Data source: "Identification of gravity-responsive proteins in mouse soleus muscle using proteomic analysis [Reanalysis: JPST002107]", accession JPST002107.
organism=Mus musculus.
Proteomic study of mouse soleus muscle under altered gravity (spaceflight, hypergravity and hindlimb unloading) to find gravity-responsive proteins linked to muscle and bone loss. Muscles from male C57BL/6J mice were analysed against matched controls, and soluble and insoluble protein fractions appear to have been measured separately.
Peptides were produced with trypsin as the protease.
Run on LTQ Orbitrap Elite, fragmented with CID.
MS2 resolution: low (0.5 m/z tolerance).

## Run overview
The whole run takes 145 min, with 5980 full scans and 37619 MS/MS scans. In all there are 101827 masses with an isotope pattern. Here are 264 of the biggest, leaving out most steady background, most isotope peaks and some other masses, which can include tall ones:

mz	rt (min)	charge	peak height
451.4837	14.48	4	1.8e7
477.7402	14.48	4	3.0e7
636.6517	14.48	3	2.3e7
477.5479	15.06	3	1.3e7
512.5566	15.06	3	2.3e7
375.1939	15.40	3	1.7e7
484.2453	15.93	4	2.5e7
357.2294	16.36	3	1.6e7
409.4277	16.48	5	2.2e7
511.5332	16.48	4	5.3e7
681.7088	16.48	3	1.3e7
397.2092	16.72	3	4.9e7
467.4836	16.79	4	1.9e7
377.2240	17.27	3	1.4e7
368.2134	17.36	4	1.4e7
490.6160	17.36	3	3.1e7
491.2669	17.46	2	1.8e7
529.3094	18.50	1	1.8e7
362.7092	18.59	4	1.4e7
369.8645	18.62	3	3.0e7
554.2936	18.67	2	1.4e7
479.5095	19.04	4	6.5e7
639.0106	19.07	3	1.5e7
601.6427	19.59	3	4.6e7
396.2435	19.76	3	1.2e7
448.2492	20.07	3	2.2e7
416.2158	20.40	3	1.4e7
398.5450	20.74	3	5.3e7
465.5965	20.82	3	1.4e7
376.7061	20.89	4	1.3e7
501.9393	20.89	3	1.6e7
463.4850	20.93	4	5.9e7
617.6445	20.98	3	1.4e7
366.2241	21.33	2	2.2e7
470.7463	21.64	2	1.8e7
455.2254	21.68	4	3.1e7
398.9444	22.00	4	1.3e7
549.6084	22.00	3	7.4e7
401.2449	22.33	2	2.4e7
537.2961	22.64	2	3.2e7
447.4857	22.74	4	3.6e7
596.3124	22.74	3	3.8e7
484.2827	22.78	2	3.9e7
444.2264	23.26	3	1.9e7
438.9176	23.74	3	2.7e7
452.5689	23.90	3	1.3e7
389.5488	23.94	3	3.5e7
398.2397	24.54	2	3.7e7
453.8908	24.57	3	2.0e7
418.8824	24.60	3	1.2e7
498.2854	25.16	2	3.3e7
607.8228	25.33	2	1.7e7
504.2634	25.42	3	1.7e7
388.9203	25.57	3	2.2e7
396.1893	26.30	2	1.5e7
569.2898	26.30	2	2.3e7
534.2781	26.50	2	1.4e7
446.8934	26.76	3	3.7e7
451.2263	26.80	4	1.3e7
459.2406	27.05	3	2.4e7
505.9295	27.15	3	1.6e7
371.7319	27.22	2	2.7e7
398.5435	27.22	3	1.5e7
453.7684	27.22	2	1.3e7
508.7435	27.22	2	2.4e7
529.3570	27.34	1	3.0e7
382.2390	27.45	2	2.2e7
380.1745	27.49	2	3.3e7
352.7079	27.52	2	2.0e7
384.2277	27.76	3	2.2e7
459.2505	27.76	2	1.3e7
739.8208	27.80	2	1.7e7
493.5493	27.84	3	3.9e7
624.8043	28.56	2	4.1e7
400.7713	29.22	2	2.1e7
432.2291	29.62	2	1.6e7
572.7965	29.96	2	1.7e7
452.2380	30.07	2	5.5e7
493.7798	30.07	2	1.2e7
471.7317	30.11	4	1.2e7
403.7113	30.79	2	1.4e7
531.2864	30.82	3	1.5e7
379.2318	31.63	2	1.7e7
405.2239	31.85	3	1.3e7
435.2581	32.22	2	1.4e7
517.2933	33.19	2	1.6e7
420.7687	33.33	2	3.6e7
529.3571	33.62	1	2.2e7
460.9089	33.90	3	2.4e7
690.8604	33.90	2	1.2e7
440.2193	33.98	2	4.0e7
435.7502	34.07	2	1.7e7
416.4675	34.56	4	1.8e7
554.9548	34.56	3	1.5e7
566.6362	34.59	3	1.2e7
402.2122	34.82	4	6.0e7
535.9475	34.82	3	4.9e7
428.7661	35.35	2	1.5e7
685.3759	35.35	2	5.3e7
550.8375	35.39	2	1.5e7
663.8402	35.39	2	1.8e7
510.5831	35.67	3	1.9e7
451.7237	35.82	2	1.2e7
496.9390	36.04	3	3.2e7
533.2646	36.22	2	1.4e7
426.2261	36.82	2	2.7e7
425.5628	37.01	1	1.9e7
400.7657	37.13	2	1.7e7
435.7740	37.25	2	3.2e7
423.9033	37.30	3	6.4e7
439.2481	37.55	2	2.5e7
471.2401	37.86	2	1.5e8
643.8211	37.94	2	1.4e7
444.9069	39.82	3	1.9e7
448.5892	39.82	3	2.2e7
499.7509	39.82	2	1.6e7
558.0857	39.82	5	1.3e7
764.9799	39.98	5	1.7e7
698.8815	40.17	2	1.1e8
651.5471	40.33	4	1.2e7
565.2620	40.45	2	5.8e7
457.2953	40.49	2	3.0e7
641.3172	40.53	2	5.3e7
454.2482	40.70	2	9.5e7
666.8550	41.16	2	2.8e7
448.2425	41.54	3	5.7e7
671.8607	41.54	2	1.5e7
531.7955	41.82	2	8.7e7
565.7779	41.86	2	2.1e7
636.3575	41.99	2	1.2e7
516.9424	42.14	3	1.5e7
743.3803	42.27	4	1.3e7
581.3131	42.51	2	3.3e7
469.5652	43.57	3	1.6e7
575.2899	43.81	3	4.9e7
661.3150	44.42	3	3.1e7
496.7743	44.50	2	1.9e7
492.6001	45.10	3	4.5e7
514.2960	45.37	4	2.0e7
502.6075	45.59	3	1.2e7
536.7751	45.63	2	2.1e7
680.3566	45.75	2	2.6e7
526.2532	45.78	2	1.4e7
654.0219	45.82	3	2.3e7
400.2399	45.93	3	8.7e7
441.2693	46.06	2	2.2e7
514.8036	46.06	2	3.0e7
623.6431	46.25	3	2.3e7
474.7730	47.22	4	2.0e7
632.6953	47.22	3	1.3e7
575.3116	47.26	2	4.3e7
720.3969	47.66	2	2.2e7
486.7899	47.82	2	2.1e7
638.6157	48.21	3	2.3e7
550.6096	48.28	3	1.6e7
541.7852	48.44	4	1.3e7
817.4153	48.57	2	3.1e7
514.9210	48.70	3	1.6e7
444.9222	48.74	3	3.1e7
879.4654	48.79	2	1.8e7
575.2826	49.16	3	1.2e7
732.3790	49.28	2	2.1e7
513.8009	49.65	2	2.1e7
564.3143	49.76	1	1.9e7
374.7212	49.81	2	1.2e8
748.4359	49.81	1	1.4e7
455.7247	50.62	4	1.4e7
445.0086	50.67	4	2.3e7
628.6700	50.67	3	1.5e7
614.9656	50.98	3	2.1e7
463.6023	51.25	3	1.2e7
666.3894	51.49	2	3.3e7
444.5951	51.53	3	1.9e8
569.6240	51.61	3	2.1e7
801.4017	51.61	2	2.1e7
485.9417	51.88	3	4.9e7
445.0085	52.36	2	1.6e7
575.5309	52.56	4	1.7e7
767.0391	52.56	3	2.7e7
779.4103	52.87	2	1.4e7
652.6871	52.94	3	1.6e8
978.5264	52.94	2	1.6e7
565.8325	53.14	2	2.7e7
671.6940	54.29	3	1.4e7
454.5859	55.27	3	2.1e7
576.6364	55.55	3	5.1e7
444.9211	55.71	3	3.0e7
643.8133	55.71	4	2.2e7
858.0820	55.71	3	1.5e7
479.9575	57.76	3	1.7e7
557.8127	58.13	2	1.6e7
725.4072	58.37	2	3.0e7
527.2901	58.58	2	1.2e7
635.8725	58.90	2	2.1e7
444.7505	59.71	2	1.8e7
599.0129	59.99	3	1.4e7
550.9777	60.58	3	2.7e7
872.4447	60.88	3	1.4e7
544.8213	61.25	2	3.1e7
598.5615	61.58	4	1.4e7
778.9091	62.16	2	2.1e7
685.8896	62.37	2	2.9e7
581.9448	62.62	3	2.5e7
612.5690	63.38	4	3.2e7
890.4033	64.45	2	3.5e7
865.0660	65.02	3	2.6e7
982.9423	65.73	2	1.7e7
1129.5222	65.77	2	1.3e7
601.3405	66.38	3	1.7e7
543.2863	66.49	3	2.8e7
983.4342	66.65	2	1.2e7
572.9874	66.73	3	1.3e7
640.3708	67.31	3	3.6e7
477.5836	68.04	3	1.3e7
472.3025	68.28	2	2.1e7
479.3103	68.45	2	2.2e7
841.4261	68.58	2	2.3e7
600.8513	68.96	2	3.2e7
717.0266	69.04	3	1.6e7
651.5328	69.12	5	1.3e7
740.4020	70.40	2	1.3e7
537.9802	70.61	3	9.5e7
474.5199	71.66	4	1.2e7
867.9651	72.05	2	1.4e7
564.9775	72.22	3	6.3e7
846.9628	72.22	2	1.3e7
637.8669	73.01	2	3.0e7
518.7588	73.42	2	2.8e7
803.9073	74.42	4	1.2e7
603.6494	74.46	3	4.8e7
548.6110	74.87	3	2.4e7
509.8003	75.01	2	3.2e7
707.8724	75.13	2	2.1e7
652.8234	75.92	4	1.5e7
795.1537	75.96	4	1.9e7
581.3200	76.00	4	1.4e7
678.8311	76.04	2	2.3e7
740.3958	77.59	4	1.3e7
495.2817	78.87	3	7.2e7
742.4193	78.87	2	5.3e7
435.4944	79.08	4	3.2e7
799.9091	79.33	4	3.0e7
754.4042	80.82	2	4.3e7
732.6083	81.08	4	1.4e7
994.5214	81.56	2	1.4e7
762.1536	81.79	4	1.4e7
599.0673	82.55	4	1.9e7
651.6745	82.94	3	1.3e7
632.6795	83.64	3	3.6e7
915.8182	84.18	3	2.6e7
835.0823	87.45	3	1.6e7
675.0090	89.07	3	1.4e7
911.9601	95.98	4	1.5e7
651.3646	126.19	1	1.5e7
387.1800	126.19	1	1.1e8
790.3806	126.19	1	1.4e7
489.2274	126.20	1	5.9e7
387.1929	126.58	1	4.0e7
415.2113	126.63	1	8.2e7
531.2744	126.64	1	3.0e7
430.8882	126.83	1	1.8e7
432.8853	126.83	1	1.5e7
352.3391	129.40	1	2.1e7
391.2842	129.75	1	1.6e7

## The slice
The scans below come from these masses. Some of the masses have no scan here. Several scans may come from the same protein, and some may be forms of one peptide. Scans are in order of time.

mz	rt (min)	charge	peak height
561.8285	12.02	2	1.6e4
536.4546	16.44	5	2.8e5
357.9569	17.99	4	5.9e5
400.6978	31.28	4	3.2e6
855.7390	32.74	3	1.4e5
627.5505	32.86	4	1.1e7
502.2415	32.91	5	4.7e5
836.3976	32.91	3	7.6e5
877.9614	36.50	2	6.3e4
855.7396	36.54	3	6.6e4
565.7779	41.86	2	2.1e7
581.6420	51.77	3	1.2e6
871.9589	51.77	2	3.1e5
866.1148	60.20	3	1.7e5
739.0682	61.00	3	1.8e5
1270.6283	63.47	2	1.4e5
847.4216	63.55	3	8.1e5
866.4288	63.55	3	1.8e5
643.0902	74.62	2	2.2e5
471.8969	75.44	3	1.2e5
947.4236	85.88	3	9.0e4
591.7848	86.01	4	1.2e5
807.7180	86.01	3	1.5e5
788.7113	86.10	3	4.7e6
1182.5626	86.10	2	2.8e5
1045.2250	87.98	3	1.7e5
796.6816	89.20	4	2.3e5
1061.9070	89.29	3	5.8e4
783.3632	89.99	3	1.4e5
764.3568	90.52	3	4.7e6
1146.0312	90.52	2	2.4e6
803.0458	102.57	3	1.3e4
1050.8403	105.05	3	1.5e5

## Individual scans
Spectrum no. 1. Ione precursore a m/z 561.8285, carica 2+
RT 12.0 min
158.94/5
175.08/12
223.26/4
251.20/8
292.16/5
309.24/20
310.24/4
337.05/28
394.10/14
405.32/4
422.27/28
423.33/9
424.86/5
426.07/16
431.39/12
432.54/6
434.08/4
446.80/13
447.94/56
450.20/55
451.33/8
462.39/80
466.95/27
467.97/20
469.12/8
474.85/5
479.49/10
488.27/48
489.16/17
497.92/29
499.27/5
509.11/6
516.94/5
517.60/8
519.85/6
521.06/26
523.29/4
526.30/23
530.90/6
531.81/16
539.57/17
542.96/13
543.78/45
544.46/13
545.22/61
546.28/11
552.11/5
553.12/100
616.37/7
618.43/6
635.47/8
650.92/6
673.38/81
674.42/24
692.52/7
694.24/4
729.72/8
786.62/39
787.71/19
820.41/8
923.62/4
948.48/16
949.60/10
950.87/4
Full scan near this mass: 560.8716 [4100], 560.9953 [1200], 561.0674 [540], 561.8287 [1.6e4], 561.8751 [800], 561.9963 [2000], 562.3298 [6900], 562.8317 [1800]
Candidate: AGAHLK[Carbamidomethyl]GGAKR - more likely than not, 65% / AGAHLKGGAK[Carbamidomethyl]R - less likely, 10% / something else - less likely, 25%
Localization is not certain.
Ions assigned, taking the likeliest candidate:
* 175.08 = y1
* 337.05 = b4
* 431.39 = y4
* 450.20 = b5
* 451.33 = b5 iso1
* 462.39 = y8^2
* 488.27 = y5
* 489.16 = y5 iso1
* 497.92 = y9^2
* 526.30 = y10^2
* 553.12 = parent-H2O^2
* 618.43 = b6-NH3
* 635.47 = b6
* 673.38 = y6
* 674.42 = y6 iso1
* 786.62 = y7
* 787.71 = y7 iso1
* 820.41 = b9
* 923.62 = y8
* 948.48 = b10
* 949.60 = b10 iso1

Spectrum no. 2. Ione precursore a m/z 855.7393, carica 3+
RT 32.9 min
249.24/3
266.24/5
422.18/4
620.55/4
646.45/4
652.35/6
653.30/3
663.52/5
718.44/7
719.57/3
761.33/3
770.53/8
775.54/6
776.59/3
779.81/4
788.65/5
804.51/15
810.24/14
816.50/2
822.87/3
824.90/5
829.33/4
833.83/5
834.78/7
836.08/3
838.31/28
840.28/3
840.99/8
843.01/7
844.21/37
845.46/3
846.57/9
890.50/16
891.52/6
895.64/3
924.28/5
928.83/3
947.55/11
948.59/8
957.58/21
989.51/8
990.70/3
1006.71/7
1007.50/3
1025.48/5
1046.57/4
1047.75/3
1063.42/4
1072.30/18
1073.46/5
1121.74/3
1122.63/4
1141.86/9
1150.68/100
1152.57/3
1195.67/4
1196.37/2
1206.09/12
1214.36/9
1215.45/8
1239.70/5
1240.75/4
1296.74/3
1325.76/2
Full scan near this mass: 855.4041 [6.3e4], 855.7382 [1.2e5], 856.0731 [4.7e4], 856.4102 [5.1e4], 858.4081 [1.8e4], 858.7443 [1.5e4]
Candidate: HQGVMVGM[Oxidation]GQK[Acetyl]DSYVGDEAQSKR - highly likely, 90%
Ions assigned:
* 266.24 = b2
* 422.18 = b4
* 620.55 = y11^2
* 652.35 = b6
* 653.30 = b6 iso1
* 718.44 = y6
* 719.57 = y6 iso1
* 804.51 = y22-H2O^3 or y22-NH3^3
* 810.24 = y22^3
* 838.31 = b8-H2O or b15^2
* 846.57 = y15-H2O^2
* 890.50 = y8
* 891.52 = y8 iso1
* 957.58 = y17^2
* 989.51 = y9
* 990.70 = y9 iso1
* 1072.30 = y19^2
* 1141.86 = y21-H2O^2
* 1150.68 = y21^2
* 1152.57 = y10
* 1214.36 = y22^2
* 1239.70 = y11
* 1240.75 = y11 iso1

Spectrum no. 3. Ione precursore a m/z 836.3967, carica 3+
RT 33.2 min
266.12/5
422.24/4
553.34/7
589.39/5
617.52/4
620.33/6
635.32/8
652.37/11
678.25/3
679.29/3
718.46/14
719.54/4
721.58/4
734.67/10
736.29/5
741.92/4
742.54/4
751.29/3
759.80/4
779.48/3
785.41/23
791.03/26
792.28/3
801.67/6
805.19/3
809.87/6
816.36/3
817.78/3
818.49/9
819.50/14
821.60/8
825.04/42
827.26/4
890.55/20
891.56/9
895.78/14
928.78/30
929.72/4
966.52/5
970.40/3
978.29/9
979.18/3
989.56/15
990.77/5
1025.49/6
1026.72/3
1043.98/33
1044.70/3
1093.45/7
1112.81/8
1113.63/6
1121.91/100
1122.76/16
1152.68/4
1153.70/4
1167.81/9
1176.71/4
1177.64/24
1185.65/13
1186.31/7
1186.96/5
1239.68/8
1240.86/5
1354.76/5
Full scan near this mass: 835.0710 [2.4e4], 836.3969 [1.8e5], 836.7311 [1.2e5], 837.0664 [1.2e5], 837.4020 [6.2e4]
Against scan 2, the neutral mass is about 58.03 Da lighter. Shared peaks include scan 2's b4, b6, y6, y8, y9, y10, y11 and y11^2. Shifted by that mass, divided by the ion's charge: that scan's y17^2 to 928.78, y21^2 to 1121.91, y22^2 to 1185.65, y22^3 to 791.03.
Candidate: HQGVMVGMGQKDSYVGDEAQSKR - almost certain, 99%
Ions assigned:
* 266.12 = b2
* 422.24 = b4
* 553.34 = b5
* 589.39 = y5
* 620.33 = y11^2
* 652.37 = b6
* 718.46 = y6
* 719.54 = y6 iso1
* 741.92 = y13^2
* 791.03 = y22^3
* 890.55 = y8
* 891.56 = y8 iso1
* 895.78 = b17^2
* 928.78 = y17^2
* 978.29 = y18^2
* 989.56 = y9
* 1025.49 = b10
* 1043.98 = y19^2
* 1112.81 = y21-H2O^2
* 1121.91 = y21^2
* 1152.68 = y10
* 1153.70 = b11
* 1185.65 = y22^2
* 1239.68 = y11
* 1240.86 = y11 iso1
* 1354.76 = y12

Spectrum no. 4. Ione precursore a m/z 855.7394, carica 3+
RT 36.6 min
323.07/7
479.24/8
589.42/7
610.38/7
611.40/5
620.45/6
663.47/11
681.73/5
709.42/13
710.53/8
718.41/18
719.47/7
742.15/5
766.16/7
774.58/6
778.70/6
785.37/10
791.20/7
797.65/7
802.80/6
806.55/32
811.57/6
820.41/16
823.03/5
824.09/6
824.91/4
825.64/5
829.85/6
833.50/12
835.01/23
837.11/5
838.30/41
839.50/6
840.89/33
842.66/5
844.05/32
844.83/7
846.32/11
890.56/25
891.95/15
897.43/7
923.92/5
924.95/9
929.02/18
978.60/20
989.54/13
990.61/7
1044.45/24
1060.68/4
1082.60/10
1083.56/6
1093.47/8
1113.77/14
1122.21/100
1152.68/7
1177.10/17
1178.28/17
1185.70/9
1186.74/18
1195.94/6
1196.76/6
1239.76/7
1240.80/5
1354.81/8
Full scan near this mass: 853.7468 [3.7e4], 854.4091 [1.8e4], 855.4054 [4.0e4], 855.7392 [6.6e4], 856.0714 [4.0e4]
The same precursor as scan 2, but 4 min later. A modification may sit on another residue here, which would move the fragments between the two sites. Recurring here: that scan's y6, y8, y9, y10, y11 and y11^2.
Candidate: [Acetyl]-HQGVM[Oxidation]VGMGQKDSYVGDEAQSKR - more likely than not, 75% / [Acetyl]-HQGVMVGM[Oxidation]GQKDSYVGDEAQSKR - less likely, 10%
Localization is not certain.
Ions assigned, taking the likeliest candidate:
* 589.42 = y5
* 620.45 = y11^2
* 718.41 = y6
* 719.47 = y6 iso1
* 742.15 = y13^2
* 833.50 = y7
* 838.30 = b15^2
* 890.56 = y8
* 989.54 = y9
* 990.61 = y9 iso1
* 1152.68 = y10
* 1239.76 = y11
* 1240.80 = y11 iso1
* 1354.81 = y12

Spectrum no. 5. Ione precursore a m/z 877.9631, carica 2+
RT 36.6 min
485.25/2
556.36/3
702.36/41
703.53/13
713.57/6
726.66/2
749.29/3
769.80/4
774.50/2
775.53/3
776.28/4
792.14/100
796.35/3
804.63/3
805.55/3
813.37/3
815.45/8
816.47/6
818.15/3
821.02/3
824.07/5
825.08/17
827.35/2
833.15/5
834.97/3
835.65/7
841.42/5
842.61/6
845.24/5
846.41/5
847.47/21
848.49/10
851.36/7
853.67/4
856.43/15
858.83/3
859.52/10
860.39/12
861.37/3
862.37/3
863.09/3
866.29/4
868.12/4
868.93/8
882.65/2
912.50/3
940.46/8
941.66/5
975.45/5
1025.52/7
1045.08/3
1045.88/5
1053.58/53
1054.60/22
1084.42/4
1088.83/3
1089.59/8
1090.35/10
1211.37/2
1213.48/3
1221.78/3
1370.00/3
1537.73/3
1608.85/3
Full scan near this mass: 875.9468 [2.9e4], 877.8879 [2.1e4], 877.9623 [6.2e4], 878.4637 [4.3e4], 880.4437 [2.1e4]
Candidate: [Carbamidomethyl]-DGRGAAQNIIPASTGAAK - about even, 60% / D[Carbamidomethyl]GRGAAQNIIPASTGAAK - less likely, 15% / something else - less likely, 25%
Localization is not certain.
Ions assigned, taking the likeliest candidate:
* 702.36 = y8
* 703.53 = y8 iso1
* 792.14 = y17^2
* 815.45 = y9
* 827.35 = b8
* 868.93 = parent-H2O^2
* 912.50 = a9
* 940.46 = b9
* 1053.58 = b10
* 1054.60 = b10 iso1
* 1221.78 = b12
* 1537.73 = b16
* 1608.85 = b17

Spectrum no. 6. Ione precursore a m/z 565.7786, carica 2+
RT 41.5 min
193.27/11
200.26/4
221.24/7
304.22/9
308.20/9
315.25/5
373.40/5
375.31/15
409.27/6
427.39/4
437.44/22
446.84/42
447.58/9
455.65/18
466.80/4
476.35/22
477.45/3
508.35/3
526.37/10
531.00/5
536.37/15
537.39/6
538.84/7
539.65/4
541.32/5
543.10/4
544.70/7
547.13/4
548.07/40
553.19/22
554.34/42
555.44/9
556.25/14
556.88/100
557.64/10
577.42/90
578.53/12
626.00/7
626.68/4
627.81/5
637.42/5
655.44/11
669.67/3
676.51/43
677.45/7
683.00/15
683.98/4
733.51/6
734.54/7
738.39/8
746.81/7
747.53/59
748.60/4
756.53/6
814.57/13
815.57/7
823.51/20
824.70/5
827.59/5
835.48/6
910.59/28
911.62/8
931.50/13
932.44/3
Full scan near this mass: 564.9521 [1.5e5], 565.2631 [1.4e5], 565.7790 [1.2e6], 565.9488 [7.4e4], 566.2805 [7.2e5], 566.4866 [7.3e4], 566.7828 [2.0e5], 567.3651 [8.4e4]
Candidate: GYSFVTTAER - almost certain, 99%
Ions assigned:
* 193.27 = a2
* 221.24 = b2
* 304.22 = y2
* 308.20 = b3
* 375.31 = y3
* 427.39 = a4
* 437.44 = b4-H2O
* 446.84 = y8-H2O^2
* 476.35 = y4
* 477.45 = y4 iso1
* 526.37 = a5
* 536.37 = b5-H2O
* 554.34 = b5
* 555.44 = b5 iso1
* 556.88 = parent-H2O^2
* 577.42 = y5
* 578.53 = y5 iso1
* 637.42 = b6-H2O
* 655.44 = b6
* 676.51 = y6
* 677.45 = y6 iso1
* 738.39 = b7-H2O
* 756.53 = b7
* 823.51 = y7
* 824.70 = y7 iso1
* 827.59 = b8
* 910.59 = y8
* 911.62 = y8 iso1

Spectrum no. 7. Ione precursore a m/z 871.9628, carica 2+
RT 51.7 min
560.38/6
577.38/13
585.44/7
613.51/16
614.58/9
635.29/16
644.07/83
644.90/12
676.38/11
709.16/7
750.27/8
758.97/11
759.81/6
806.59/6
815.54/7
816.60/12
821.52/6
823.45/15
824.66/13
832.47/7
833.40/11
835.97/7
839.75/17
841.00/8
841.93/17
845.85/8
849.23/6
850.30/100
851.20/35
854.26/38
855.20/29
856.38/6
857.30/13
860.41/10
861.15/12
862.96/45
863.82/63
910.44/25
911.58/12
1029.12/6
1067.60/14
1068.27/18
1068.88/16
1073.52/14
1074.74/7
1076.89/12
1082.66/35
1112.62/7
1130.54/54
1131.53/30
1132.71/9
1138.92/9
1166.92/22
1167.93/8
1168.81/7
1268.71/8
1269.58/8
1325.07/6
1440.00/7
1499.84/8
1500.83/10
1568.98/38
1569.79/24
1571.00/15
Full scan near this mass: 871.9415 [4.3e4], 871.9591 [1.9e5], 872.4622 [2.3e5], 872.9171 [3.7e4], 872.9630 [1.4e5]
Against scan 6, the neutral mass is about 612.37 Da heavier. The peaks in common include scan 6's y5, y6, y7 and y8. Shifted by that mass: that scan's b2 to 833.40 (b7 here), b8 to 1440.00 (b13 here).
Candidate: ILTERGYSFVTTAER - highly likely, 90%
Ions assigned:
* 560.38 = y5-NH3
* 577.38 = y5
* 585.44 = a5
* 613.51 = b5
* 644.07 = y11^2
* 676.38 = y6
* 758.97 = y13^2
* 816.60 = b7-NH3
* 823.45 = y7
* 833.40 = b7
* 862.96 = parent-H2O^2
* 863.82 = parent-NH3^2
* 910.44 = y8
* 911.58 = y8 iso1
* 1067.60 = b9
* 1073.52 = y9
* 1112.62 = y10-H2O
* 1130.54 = y10
* 1131.53 = y10 iso1
* 1268.71 = y11-H2O
* 1269.58 = y11-NH3
* 1440.00 = b13
* 1499.84 = y13-NH3
* 1500.83 = y13-NH3 iso1
* 1568.98 = b14
* 1569.79 = b14 iso1

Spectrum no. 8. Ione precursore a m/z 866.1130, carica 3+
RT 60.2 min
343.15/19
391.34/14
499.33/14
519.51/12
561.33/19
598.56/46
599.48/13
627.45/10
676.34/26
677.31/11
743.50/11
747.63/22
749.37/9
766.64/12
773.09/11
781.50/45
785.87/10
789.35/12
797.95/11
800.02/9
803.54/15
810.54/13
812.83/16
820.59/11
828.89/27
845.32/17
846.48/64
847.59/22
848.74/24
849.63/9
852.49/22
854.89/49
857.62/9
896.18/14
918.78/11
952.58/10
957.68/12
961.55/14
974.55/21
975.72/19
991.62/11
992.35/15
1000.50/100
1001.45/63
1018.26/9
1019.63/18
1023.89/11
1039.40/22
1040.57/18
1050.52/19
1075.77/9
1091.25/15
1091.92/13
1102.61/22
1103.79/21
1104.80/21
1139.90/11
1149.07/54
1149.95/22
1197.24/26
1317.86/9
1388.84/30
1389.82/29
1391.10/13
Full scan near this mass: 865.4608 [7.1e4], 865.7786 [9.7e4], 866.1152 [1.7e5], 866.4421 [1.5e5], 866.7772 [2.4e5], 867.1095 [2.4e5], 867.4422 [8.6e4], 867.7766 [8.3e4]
Candidate: IWDTTQKEHLLKYEYQPFAGK via the M+1 peak - more likely than not, 80% / something else - less likely, 20%
Ions assigned:
* 747.63 = b12^2
* 810.54 = y7
* 828.89 = b13^2
* 1039.40 = b16^2
* 1091.25 = y18^2
* 1102.61 = y9
* 1149.07 = y19^2

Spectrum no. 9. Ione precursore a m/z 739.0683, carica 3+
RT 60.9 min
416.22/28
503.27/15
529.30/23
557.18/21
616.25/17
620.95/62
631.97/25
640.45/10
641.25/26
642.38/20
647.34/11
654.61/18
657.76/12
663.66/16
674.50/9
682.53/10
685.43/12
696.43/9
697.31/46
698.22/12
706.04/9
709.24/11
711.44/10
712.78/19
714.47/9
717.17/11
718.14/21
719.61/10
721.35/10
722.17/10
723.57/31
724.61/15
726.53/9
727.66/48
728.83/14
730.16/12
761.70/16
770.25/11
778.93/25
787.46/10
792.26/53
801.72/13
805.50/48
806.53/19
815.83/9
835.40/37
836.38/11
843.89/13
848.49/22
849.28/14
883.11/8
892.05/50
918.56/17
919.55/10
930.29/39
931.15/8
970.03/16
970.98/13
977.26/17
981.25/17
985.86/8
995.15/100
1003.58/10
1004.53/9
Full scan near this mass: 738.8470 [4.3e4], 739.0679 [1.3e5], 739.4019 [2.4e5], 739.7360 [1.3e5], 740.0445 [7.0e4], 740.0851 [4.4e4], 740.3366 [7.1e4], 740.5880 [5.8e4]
Candidate: QVEYLVNEKH[Carbamidomethyl]IYLLPSGR - about even, 50% / QVEYLVNEK[Carbamidomethyl]HIYLLPSGR - less likely, 25% / something else - less likely, 25%
Localization is not certain.
Ions assigned, taking the likeliest candidate:
* 416.22 = y4
* 529.30 = y5
* 616.25 = b5-NH3
* 620.95 = y10^2
* 642.38 = y6
* 685.43 = y11^2
* 706.04 = b11^2
* 787.46 = b12^2 or y7-H2O
* 792.26 = y13^2
* 805.50 = y7
* 806.53 = y7 iso1
* 843.89 = b13^2
* 848.49 = y14^2
* 918.56 = y8
* 919.55 = y8 iso1
* 930.29 = y15^2

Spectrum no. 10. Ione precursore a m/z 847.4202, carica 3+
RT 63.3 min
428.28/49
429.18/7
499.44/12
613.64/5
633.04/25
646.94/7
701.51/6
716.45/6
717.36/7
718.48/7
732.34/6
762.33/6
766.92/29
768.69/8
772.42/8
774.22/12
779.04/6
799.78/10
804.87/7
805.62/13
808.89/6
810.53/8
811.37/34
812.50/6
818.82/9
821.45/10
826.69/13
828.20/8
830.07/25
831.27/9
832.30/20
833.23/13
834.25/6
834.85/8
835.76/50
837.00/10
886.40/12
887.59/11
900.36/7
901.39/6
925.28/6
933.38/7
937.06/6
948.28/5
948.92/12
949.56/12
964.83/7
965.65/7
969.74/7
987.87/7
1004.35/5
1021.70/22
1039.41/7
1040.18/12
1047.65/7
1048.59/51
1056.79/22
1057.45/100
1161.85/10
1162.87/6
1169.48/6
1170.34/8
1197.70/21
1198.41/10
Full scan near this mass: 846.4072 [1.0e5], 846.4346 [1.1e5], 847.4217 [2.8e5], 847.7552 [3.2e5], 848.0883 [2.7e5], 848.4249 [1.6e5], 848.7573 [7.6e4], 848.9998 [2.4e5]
Candidate: YDNSLKIVSNASC[Carbamidomethyl]TTNC[Carbamidomethyl]LAPLAK - almost certain, 99%
Ions assigned:
* 428.28 = y4
* 429.18 = y4 iso1
* 499.44 = y5
* 646.94 = b12^2
* 772.42 = y7
* 828.20 = b15^2
* 886.40 = y8
* 933.38 = b8
* 964.83 = b17^2
* 1021.70 = b18^2
* 1057.45 = b19^2
* 1197.70 = b22^2

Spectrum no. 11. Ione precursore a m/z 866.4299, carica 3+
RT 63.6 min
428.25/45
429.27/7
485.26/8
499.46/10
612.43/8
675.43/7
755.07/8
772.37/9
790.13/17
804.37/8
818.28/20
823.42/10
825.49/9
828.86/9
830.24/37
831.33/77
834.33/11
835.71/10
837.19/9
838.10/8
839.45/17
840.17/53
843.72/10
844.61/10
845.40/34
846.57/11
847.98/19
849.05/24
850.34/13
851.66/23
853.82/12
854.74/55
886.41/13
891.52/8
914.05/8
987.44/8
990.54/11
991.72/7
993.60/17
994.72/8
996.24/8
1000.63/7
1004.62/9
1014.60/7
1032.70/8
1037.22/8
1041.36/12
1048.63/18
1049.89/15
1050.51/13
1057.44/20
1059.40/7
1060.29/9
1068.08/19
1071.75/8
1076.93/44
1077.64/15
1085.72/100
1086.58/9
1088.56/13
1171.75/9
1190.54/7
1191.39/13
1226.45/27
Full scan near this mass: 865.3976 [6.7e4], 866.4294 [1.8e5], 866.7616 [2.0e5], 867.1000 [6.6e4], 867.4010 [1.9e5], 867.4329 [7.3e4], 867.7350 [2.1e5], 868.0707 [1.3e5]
Candidate: [Carbamidomethyl]-YDNSLKIVSNASC[Carbamidomethyl]TTNC[Carbamidomethyl]LAPLAK - about even, 50% / YDNSLK[Carbamidomethyl]IVSNASC[Carbamidomethyl]TTNC[Carbamidomethyl]LAPLAK - less likely, 20% / something else - less likely, 30%
Localization is not certain.
Ions assigned, taking the likeliest candidate:
* 428.25 = y4
* 429.27 = y4 iso1
* 612.43 = y6
* 675.43 = b12^2
* 772.37 = y7
* 804.37 = y15^2
* 853.82 = y16^2
* 886.41 = y8
* 891.52 = b7
* 987.44 = y9
* 990.54 = b8
* 991.72 = b8 iso1
* 993.60 = b17^2
* 1049.89 = b18^2
* 1076.93 = b19-H2O^2 or b19-NH3^2
* 1077.64 = b9
* 1085.72 = b19^2
* 1088.56 = y10
* 1190.54 = b21^2

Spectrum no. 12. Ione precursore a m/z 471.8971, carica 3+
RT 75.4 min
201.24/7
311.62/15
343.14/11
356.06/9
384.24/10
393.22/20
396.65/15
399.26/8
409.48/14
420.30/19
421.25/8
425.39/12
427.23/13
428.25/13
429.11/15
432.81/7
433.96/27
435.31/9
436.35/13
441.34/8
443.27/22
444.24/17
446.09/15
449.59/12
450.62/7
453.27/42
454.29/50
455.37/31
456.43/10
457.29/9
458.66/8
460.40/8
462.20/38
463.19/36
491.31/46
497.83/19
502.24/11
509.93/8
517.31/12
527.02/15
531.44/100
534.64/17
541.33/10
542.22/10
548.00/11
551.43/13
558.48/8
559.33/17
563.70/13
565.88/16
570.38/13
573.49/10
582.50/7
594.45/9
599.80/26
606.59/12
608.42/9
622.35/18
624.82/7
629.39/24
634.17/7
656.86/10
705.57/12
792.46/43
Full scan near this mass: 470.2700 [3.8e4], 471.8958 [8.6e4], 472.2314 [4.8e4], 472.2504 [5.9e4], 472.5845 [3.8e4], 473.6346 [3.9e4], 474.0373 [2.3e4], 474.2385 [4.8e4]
Candidate: VVDLMAYMASK[Carbamidomethyl]E - more likely than not, 65% / VVDLMAYMASKE[Carbamidomethyl] - less likely, 5% / something else - less likely, 30%
Localization is not certain.
Ions assigned, taking the likeliest candidate:
* 393.22 = y6^2
* 399.26 = a4
* 420.30 = y3
* 427.23 = b4
* 453.27 = b8-H2O^2
* 462.20 = b8^2
* 491.31 = y4
* 497.83 = b9^2
* 558.48 = b5
* 608.42 = y10^2
* 622.35 = y5
* 624.82 = b11-H2O^2
* 629.39 = b6
* 634.17 = b11^2
* 792.46 = b7

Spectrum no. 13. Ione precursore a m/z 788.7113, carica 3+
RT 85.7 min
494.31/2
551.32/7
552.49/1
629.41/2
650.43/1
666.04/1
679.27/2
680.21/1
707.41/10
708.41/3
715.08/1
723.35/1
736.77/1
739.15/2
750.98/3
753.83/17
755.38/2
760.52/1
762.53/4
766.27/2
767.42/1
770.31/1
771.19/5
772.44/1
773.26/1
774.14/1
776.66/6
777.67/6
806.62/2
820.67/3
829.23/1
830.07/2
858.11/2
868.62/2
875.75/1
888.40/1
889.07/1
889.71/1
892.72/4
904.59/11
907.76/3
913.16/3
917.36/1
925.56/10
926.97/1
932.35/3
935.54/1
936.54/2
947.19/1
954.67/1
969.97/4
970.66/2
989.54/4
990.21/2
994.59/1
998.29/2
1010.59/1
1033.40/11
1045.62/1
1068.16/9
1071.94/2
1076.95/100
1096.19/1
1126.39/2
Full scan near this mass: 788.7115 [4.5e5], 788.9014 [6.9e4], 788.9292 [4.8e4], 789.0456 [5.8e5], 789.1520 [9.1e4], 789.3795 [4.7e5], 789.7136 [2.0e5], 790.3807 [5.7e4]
Candidate: LVSSENFDDYMKEVGVGFATR - almost certain, 99%
Ions assigned:
* 551.32 = y5
* 552.49 = y5 iso1
* 707.41 = y7
* 708.41 = y7 iso1
* 806.62 = y8
* 892.72 = b8
* 907.76 = b16^2
* 1033.40 = y18^2
* 1076.95 = y19^2

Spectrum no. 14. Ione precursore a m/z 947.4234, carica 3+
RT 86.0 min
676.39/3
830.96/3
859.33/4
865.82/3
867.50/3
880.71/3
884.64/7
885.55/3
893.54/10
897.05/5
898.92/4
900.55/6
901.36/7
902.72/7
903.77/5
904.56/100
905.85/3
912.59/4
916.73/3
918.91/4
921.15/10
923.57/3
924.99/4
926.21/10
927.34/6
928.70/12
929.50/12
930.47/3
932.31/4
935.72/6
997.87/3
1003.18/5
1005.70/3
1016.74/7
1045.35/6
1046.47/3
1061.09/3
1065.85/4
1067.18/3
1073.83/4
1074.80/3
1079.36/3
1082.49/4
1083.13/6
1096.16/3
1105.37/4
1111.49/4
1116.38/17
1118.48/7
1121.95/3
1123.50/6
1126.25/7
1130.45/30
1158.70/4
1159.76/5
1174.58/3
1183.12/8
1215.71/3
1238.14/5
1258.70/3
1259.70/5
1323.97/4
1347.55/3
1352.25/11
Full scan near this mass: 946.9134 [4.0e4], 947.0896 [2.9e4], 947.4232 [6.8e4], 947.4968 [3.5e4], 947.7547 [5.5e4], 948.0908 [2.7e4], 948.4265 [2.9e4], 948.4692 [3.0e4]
Candidate: HGESLWN[Deamidated]QENRFC[Carbamidomethyl]GWFDAELSEK - less likely, 25% / HGESLWNQEN[Deamidated]RFC[Carbamidomethyl]GWFDAELSEK - less likely, 20% / HGESLWNQ[Deamidated]ENRFC[Carbamidomethyl]GWFDAELSEK - less likely, 15% / HGESLWNQENRFC[Carbamidomethyl]GWFDAELSEK via the M+1 peak - less likely, 15% / something else - less likely, 25%
Ions assigned, taking the likeliest candidate:
* 676.39 = y6
* 1082.49 = b9
* 1183.12 = b19^2
* 1352.25 = y22^2

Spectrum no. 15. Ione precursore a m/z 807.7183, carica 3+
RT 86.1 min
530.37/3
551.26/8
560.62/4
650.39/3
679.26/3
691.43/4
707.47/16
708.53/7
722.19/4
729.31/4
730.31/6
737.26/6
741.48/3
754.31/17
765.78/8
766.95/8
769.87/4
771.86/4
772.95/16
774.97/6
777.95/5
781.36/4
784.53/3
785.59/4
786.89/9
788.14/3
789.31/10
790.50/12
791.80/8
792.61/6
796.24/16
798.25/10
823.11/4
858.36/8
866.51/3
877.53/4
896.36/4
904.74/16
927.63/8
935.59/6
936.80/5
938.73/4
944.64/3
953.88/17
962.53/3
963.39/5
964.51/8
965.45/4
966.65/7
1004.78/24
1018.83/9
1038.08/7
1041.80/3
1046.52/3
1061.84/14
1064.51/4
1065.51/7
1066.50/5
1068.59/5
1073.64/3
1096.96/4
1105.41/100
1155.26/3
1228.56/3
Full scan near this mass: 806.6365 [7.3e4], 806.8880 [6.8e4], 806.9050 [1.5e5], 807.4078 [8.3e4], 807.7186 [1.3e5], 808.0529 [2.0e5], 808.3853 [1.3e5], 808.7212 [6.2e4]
Candidate: LVSSENFD[Carbamidomethyl]DYMKEVGVGFATR - less likely, 30% / LVSSENFDD[Carbamidomethyl]YMKEVGVGFATR - less likely, 30% / LVSSENFDDYMK[Carbamidomethyl]EVGVGFATR - less likely, 10% / something else - less likely, 30%
Localization is not certain.
Ions assigned, taking the likeliest candidate:
* 551.26 = y5
* 650.39 = y6
* 707.47 = y7
* 708.53 = y7 iso1
* 789.31 = y8-NH3
* 858.36 = b14^2
* 935.59 = y9
* 953.88 = y16^2
* 964.51 = b17^2
* 1061.84 = y18^2
* 1105.41 = y19^2

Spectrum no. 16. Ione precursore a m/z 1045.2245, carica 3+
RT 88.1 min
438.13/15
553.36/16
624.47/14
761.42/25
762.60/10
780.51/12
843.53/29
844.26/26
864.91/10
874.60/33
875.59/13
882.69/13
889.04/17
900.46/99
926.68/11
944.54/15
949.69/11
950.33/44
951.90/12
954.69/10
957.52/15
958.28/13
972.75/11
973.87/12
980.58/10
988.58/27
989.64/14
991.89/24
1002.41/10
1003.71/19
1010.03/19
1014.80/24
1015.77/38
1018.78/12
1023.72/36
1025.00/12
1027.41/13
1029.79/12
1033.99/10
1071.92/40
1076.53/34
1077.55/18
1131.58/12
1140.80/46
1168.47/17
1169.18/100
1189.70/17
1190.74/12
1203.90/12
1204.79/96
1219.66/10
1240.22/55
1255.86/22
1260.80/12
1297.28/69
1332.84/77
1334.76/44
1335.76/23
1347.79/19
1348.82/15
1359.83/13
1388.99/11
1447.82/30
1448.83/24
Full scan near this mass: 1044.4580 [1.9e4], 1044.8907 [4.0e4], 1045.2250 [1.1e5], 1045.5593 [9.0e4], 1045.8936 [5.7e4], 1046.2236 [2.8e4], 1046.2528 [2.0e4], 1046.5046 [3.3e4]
Candidate: unassigned

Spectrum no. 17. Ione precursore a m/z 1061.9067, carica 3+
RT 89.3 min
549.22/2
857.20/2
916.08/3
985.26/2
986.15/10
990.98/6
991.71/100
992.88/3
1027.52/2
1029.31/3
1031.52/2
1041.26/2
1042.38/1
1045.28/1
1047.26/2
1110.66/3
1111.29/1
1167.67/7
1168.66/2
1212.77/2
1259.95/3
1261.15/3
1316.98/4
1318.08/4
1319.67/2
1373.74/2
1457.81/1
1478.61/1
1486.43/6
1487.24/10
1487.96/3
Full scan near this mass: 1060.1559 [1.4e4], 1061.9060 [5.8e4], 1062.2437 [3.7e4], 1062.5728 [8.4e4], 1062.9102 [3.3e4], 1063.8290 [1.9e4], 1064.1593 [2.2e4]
Candidate: VIPELNGKLTGMAFRVPTPNVSVVDLTC[Carbamidomethyl]R - highly likely, 90%
Ions assigned:
* 549.22 = y4
* 857.20 = y15^2
* 916.08 = y25^3
* 1110.66 = y20^2
* 1259.95 = y23^2
* 1261.15 = b24^2
* 1316.98 = y24^2
* 1486.43 = y27^2

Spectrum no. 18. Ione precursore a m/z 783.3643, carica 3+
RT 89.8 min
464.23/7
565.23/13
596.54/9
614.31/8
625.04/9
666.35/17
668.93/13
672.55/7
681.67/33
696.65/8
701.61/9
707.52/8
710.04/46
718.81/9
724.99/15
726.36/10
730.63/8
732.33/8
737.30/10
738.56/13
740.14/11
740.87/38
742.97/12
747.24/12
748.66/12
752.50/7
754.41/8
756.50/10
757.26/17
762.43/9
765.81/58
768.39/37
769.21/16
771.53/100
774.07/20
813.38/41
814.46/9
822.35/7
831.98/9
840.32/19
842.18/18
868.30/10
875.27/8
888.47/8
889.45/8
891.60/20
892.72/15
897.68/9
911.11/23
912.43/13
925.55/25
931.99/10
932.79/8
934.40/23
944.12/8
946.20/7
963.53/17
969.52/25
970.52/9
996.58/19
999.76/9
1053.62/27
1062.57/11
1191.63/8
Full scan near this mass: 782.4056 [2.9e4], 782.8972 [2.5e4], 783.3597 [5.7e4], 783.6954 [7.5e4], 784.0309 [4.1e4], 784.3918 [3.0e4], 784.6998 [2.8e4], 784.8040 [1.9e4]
Candidate: WGEAGAEYVVESTGVFTTM[Carbamidomethyl]EK - less likely, 35% / WGEAGAEYVVESTGVFTTME[Carbamidomethyl]K - less likely, 25% / WGEAGAEYVVESTGVFTTMEK[Carbamidomethyl] - less likely, 10% / something else - less likely, 30%
Localization is not certain.
Ions assigned, taking the likeliest candidate:
* 464.23 = y3
* 565.23 = y4
* 596.54 = b11^2
* 666.35 = y5
* 681.67 = b13-H2O^2
* 710.04 = b14-H2O^2
* 718.81 = b14^2
* 742.97 = y13^2
* 768.39 = b15^2
* 813.38 = y6
* 814.46 = y6 iso1
* 842.18 = b16^2
* 912.43 = y7
* 963.53 = b9
* 969.52 = y8
* 970.52 = y8 iso1
* 1062.57 = b10
* 1191.63 = b11

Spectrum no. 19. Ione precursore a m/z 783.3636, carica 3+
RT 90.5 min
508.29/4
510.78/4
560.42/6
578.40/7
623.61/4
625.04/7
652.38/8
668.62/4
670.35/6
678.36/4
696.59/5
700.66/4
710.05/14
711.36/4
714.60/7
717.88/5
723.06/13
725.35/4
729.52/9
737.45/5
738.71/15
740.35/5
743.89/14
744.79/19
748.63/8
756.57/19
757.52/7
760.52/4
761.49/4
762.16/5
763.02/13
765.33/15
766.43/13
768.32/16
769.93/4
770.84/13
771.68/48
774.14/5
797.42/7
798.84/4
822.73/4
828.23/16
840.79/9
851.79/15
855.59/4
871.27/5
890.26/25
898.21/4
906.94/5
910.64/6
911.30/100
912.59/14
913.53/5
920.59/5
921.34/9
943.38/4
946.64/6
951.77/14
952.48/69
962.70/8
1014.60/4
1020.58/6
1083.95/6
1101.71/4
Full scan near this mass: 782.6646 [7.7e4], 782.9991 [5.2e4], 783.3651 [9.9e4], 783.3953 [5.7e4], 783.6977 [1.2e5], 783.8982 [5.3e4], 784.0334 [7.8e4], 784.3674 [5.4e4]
Candidate: [Carbamidomethyl]-WGEAGAEYVVESTGVFTTMEK - less likely, 35% / something else - more likely than not, 65%
Ions assigned:
* 508.29 = y4
* 710.05 = b13-H2O^2
* 714.60 = y13^2
* 756.57 = y6
* 757.52 = y6 iso1
* 855.59 = y7
* 912.59 = y8
* 913.53 = y8 iso1
* 921.34 = b8 or b17^2
* 1020.58 = b9

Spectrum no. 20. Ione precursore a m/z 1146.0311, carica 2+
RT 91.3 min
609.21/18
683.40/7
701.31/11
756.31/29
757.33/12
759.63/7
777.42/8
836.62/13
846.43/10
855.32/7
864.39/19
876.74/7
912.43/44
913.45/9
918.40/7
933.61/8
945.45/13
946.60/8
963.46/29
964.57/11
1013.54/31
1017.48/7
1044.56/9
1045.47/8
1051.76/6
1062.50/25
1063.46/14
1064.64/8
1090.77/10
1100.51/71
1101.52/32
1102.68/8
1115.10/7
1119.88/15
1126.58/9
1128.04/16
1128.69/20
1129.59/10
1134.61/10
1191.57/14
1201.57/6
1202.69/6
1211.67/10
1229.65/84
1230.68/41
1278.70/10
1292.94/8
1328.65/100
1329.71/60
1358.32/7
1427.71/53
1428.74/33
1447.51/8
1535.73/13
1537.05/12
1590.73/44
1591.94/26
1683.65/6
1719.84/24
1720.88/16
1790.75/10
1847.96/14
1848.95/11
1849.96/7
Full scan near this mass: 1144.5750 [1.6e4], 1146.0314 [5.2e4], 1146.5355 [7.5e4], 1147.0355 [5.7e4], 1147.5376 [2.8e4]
Candidate: WGEAGAEYVVESTGVFTTMEK - almost certain, 99%
Ions assigned:
* 609.21 = y5
* 683.40 = b7-H2O
* 701.31 = b7
* 756.31 = y6
* 757.33 = y6 iso1
* 846.43 = b8-H2O
* 855.32 = y7
* 864.39 = b8
* 912.43 = y8
* 913.45 = y8 iso1
* 945.45 = b9-H2O
* 946.60 = b9-H2O iso1
* 963.46 = b9
* 964.57 = b9 iso1
* 1013.54 = y9
* 1062.50 = b10
* 1063.46 = b10 iso1
* 1100.51 = y10
* 1101.52 = y10 iso1
* 1191.57 = b11
* 1211.67 = y11-H2O
* 1229.65 = y11
* 1230.68 = y11 iso1
* 1278.70 = b12
* 1328.65 = y12
* 1329.71 = y12 iso1
* 1427.71 = y13
* 1428.74 = y13 iso1
* 1535.73 = b15
* 1590.73 = y14
* 1719.84 = y15
* 1720.88 = y15 iso1
* 1790.75 = y16
* 1847.96 = y17
* 1848.95 = y17 iso1

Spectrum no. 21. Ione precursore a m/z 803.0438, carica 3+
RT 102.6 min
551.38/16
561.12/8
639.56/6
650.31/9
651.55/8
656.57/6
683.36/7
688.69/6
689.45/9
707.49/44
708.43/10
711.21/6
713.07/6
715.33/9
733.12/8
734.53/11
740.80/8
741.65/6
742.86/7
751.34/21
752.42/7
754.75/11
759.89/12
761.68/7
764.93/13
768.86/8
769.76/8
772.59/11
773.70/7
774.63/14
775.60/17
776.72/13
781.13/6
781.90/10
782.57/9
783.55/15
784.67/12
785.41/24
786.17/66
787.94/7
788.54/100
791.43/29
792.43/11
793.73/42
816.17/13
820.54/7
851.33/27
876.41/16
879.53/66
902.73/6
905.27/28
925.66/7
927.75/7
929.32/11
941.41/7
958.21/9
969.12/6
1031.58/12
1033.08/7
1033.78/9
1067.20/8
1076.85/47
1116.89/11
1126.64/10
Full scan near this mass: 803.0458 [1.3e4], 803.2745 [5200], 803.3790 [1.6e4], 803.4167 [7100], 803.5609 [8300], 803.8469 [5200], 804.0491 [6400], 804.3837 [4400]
Candidate: none found

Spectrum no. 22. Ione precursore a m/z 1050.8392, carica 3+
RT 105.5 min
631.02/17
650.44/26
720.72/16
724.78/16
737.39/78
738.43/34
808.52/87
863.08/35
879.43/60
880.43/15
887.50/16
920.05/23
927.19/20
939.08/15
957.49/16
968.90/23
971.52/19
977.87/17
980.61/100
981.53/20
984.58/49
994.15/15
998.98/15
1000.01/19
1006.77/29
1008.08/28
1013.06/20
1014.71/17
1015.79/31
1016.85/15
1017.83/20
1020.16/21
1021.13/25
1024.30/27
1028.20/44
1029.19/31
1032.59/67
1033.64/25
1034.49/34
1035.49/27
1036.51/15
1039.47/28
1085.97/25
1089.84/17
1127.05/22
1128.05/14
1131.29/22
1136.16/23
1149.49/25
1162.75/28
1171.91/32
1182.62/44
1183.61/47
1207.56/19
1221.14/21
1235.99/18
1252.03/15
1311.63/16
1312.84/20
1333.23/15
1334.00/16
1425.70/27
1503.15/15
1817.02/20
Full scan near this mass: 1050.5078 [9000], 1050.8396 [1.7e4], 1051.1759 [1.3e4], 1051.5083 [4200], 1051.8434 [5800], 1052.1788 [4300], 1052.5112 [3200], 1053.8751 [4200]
Candidate: DIKEKLC[Carbamidomethyl]YVALDFENEMATAASSSSLEK via the M+1 peak - highly likely, 85% / something else - less likely, 15%
Ions assigned:
* 650.44 = y6
* 737.39 = y7
* 738.43 = y7 iso1
* 808.52 = y8
* 863.08 = b14^2
* 879.43 = y9
* 880.43 = y9 iso1
* 887.50 = b7
* 920.05 = b15^2
* 980.61 = y10
* 981.53 = y10 iso1
* 984.58 = b16^2
* 1032.59 = b8-H2O
* 1033.64 = b8-H2O iso1
* 1085.97 = b18^2
* 1127.05 = b19-H2O^2
* 1136.16 = b19^2
* 1149.49 = b9
* 1162.75 = b20-H2O^2
* 1171.91 = b20^2
* 1182.62 = y12
* 1207.56 = b21^2
* 1311.63 = y13
* 1425.70 = y14
* 1817.02 = y17

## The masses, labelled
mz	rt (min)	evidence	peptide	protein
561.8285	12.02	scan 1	AGAHLK[Carbamidomethyl]GGAKR (uncertain)	Gapdh, if the peptide is right
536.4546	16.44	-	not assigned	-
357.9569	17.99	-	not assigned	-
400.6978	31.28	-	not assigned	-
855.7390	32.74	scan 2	HQGVMVGM[Oxidation]GQK[Acetyl]DSYVGDEAQSKR	Acta1 (or a close relative)
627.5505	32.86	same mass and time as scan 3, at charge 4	HQGVMVGMGQKDSYVGDEAQSKR	Acta1 (or a close relative)
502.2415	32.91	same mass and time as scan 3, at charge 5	HQGVMVGMGQKDSYVGDEAQSKR	Acta1 (or a close relative)
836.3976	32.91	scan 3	HQGVMVGMGQKDSYVGDEAQSKR	Acta1 (or a close relative)
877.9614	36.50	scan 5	[Carbamidomethyl]-DGRGAAQNIIPASTGAAK (uncertain)	Gapdh, if the peptide is right
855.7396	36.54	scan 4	[Acetyl]-HQGVM[Oxidation]VGMGQKDSYVGDEAQSKR (site uncertain)	Acta1 (or a close relative)
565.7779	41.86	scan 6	GYSFVTTAER	Acta1 (or a close relative)
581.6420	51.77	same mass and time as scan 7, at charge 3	ILTERGYSFVTTAER	Acta1 (or a close relative)
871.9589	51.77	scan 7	ILTERGYSFVTTAER	Acta1 (or a close relative)
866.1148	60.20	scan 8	IWDTTQKEHLLKYEYQPFAGK via the M+1 peak (uncertain)	Wdr1, if the peptide is right
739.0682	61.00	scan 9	QVEYLVNEKH[Carbamidomethyl]IYLLPSGR (only a guess)	Got1, if the peptide is right
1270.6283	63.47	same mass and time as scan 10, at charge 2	YDNSLKIVSNASC[Carbamidomethyl]TTNC[Carbamidomethyl]LAPLAK	Gapdh
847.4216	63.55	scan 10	YDNSLKIVSNASC[Carbamidomethyl]TTNC[Carbamidomethyl]LAPLAK	Gapdh
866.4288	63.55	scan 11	[Carbamidomethyl]-YDNSLKIVSNASC[Carbamidomethyl]TTNC[Carbamidomethyl]LAPLAK (only a guess)	Gapdh, if the peptide is right
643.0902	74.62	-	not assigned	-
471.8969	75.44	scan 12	VVDLMAYMASK[Carbamidomethyl]E (uncertain)	Gapdh, if the peptide is right
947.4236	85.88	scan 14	HGESLWN[Deamidated]QENRFC[Carbamidomethyl]GWFDAELSEK (only a guess)	Pgam2, if the peptide is right
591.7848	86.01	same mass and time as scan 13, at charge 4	LVSSENFDDYMKEVGVGFATR	Fabp4
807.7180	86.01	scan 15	LVSSENFD[Carbamidomethyl]DYMKEVGVGFATR (only a guess)	Fabp4, if the peptide is right
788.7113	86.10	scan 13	LVSSENFDDYMKEVGVGFATR	Fabp4
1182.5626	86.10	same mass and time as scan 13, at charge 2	LVSSENFDDYMKEVGVGFATR	Fabp4
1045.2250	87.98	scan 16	not assigned	-
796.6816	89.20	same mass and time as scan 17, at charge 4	VIPELNGKLTGMAFRVPTPNVSVVDLTC[Carbamidomethyl]R	Gapdh
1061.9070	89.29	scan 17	VIPELNGKLTGMAFRVPTPNVSVVDLTC[Carbamidomethyl]R	Gapdh
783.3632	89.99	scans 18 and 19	WGEAGAEYVVESTGVFTTM[Carbamidomethyl]EK (only a guess)	Gapdh, if the peptide is right
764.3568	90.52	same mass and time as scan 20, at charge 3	WGEAGAEYVVESTGVFTTMEK	Gapdh
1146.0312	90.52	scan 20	WGEAGAEYVVESTGVFTTMEK	Gapdh
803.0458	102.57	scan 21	not assigned	-
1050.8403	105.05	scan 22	DIKEKLC[Carbamidomethyl]YVALDFENEMATAASSSSLEK via the M+1 peak	Acta1 (or a close relative)

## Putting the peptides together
- Scans 2, 3, 4, 6, 7 and 22: 4 peptides of Actin, alpha skeletal muscle (Acta1, P68134). These scans cover residues 42-64, 194-208 and 213-240 of its 377 residues. Each could also come from a close relative.
- Scans 10, 17 and 20: 3 peptides of Glyceraldehyde-3-phosphate dehydrogenase (Gapdh, P16858). These scans cover residues 85-105, 138-160 and 218-246 of its 333 residues. Scans 1, 5, 11, 12, 18 and 19 may belong here too.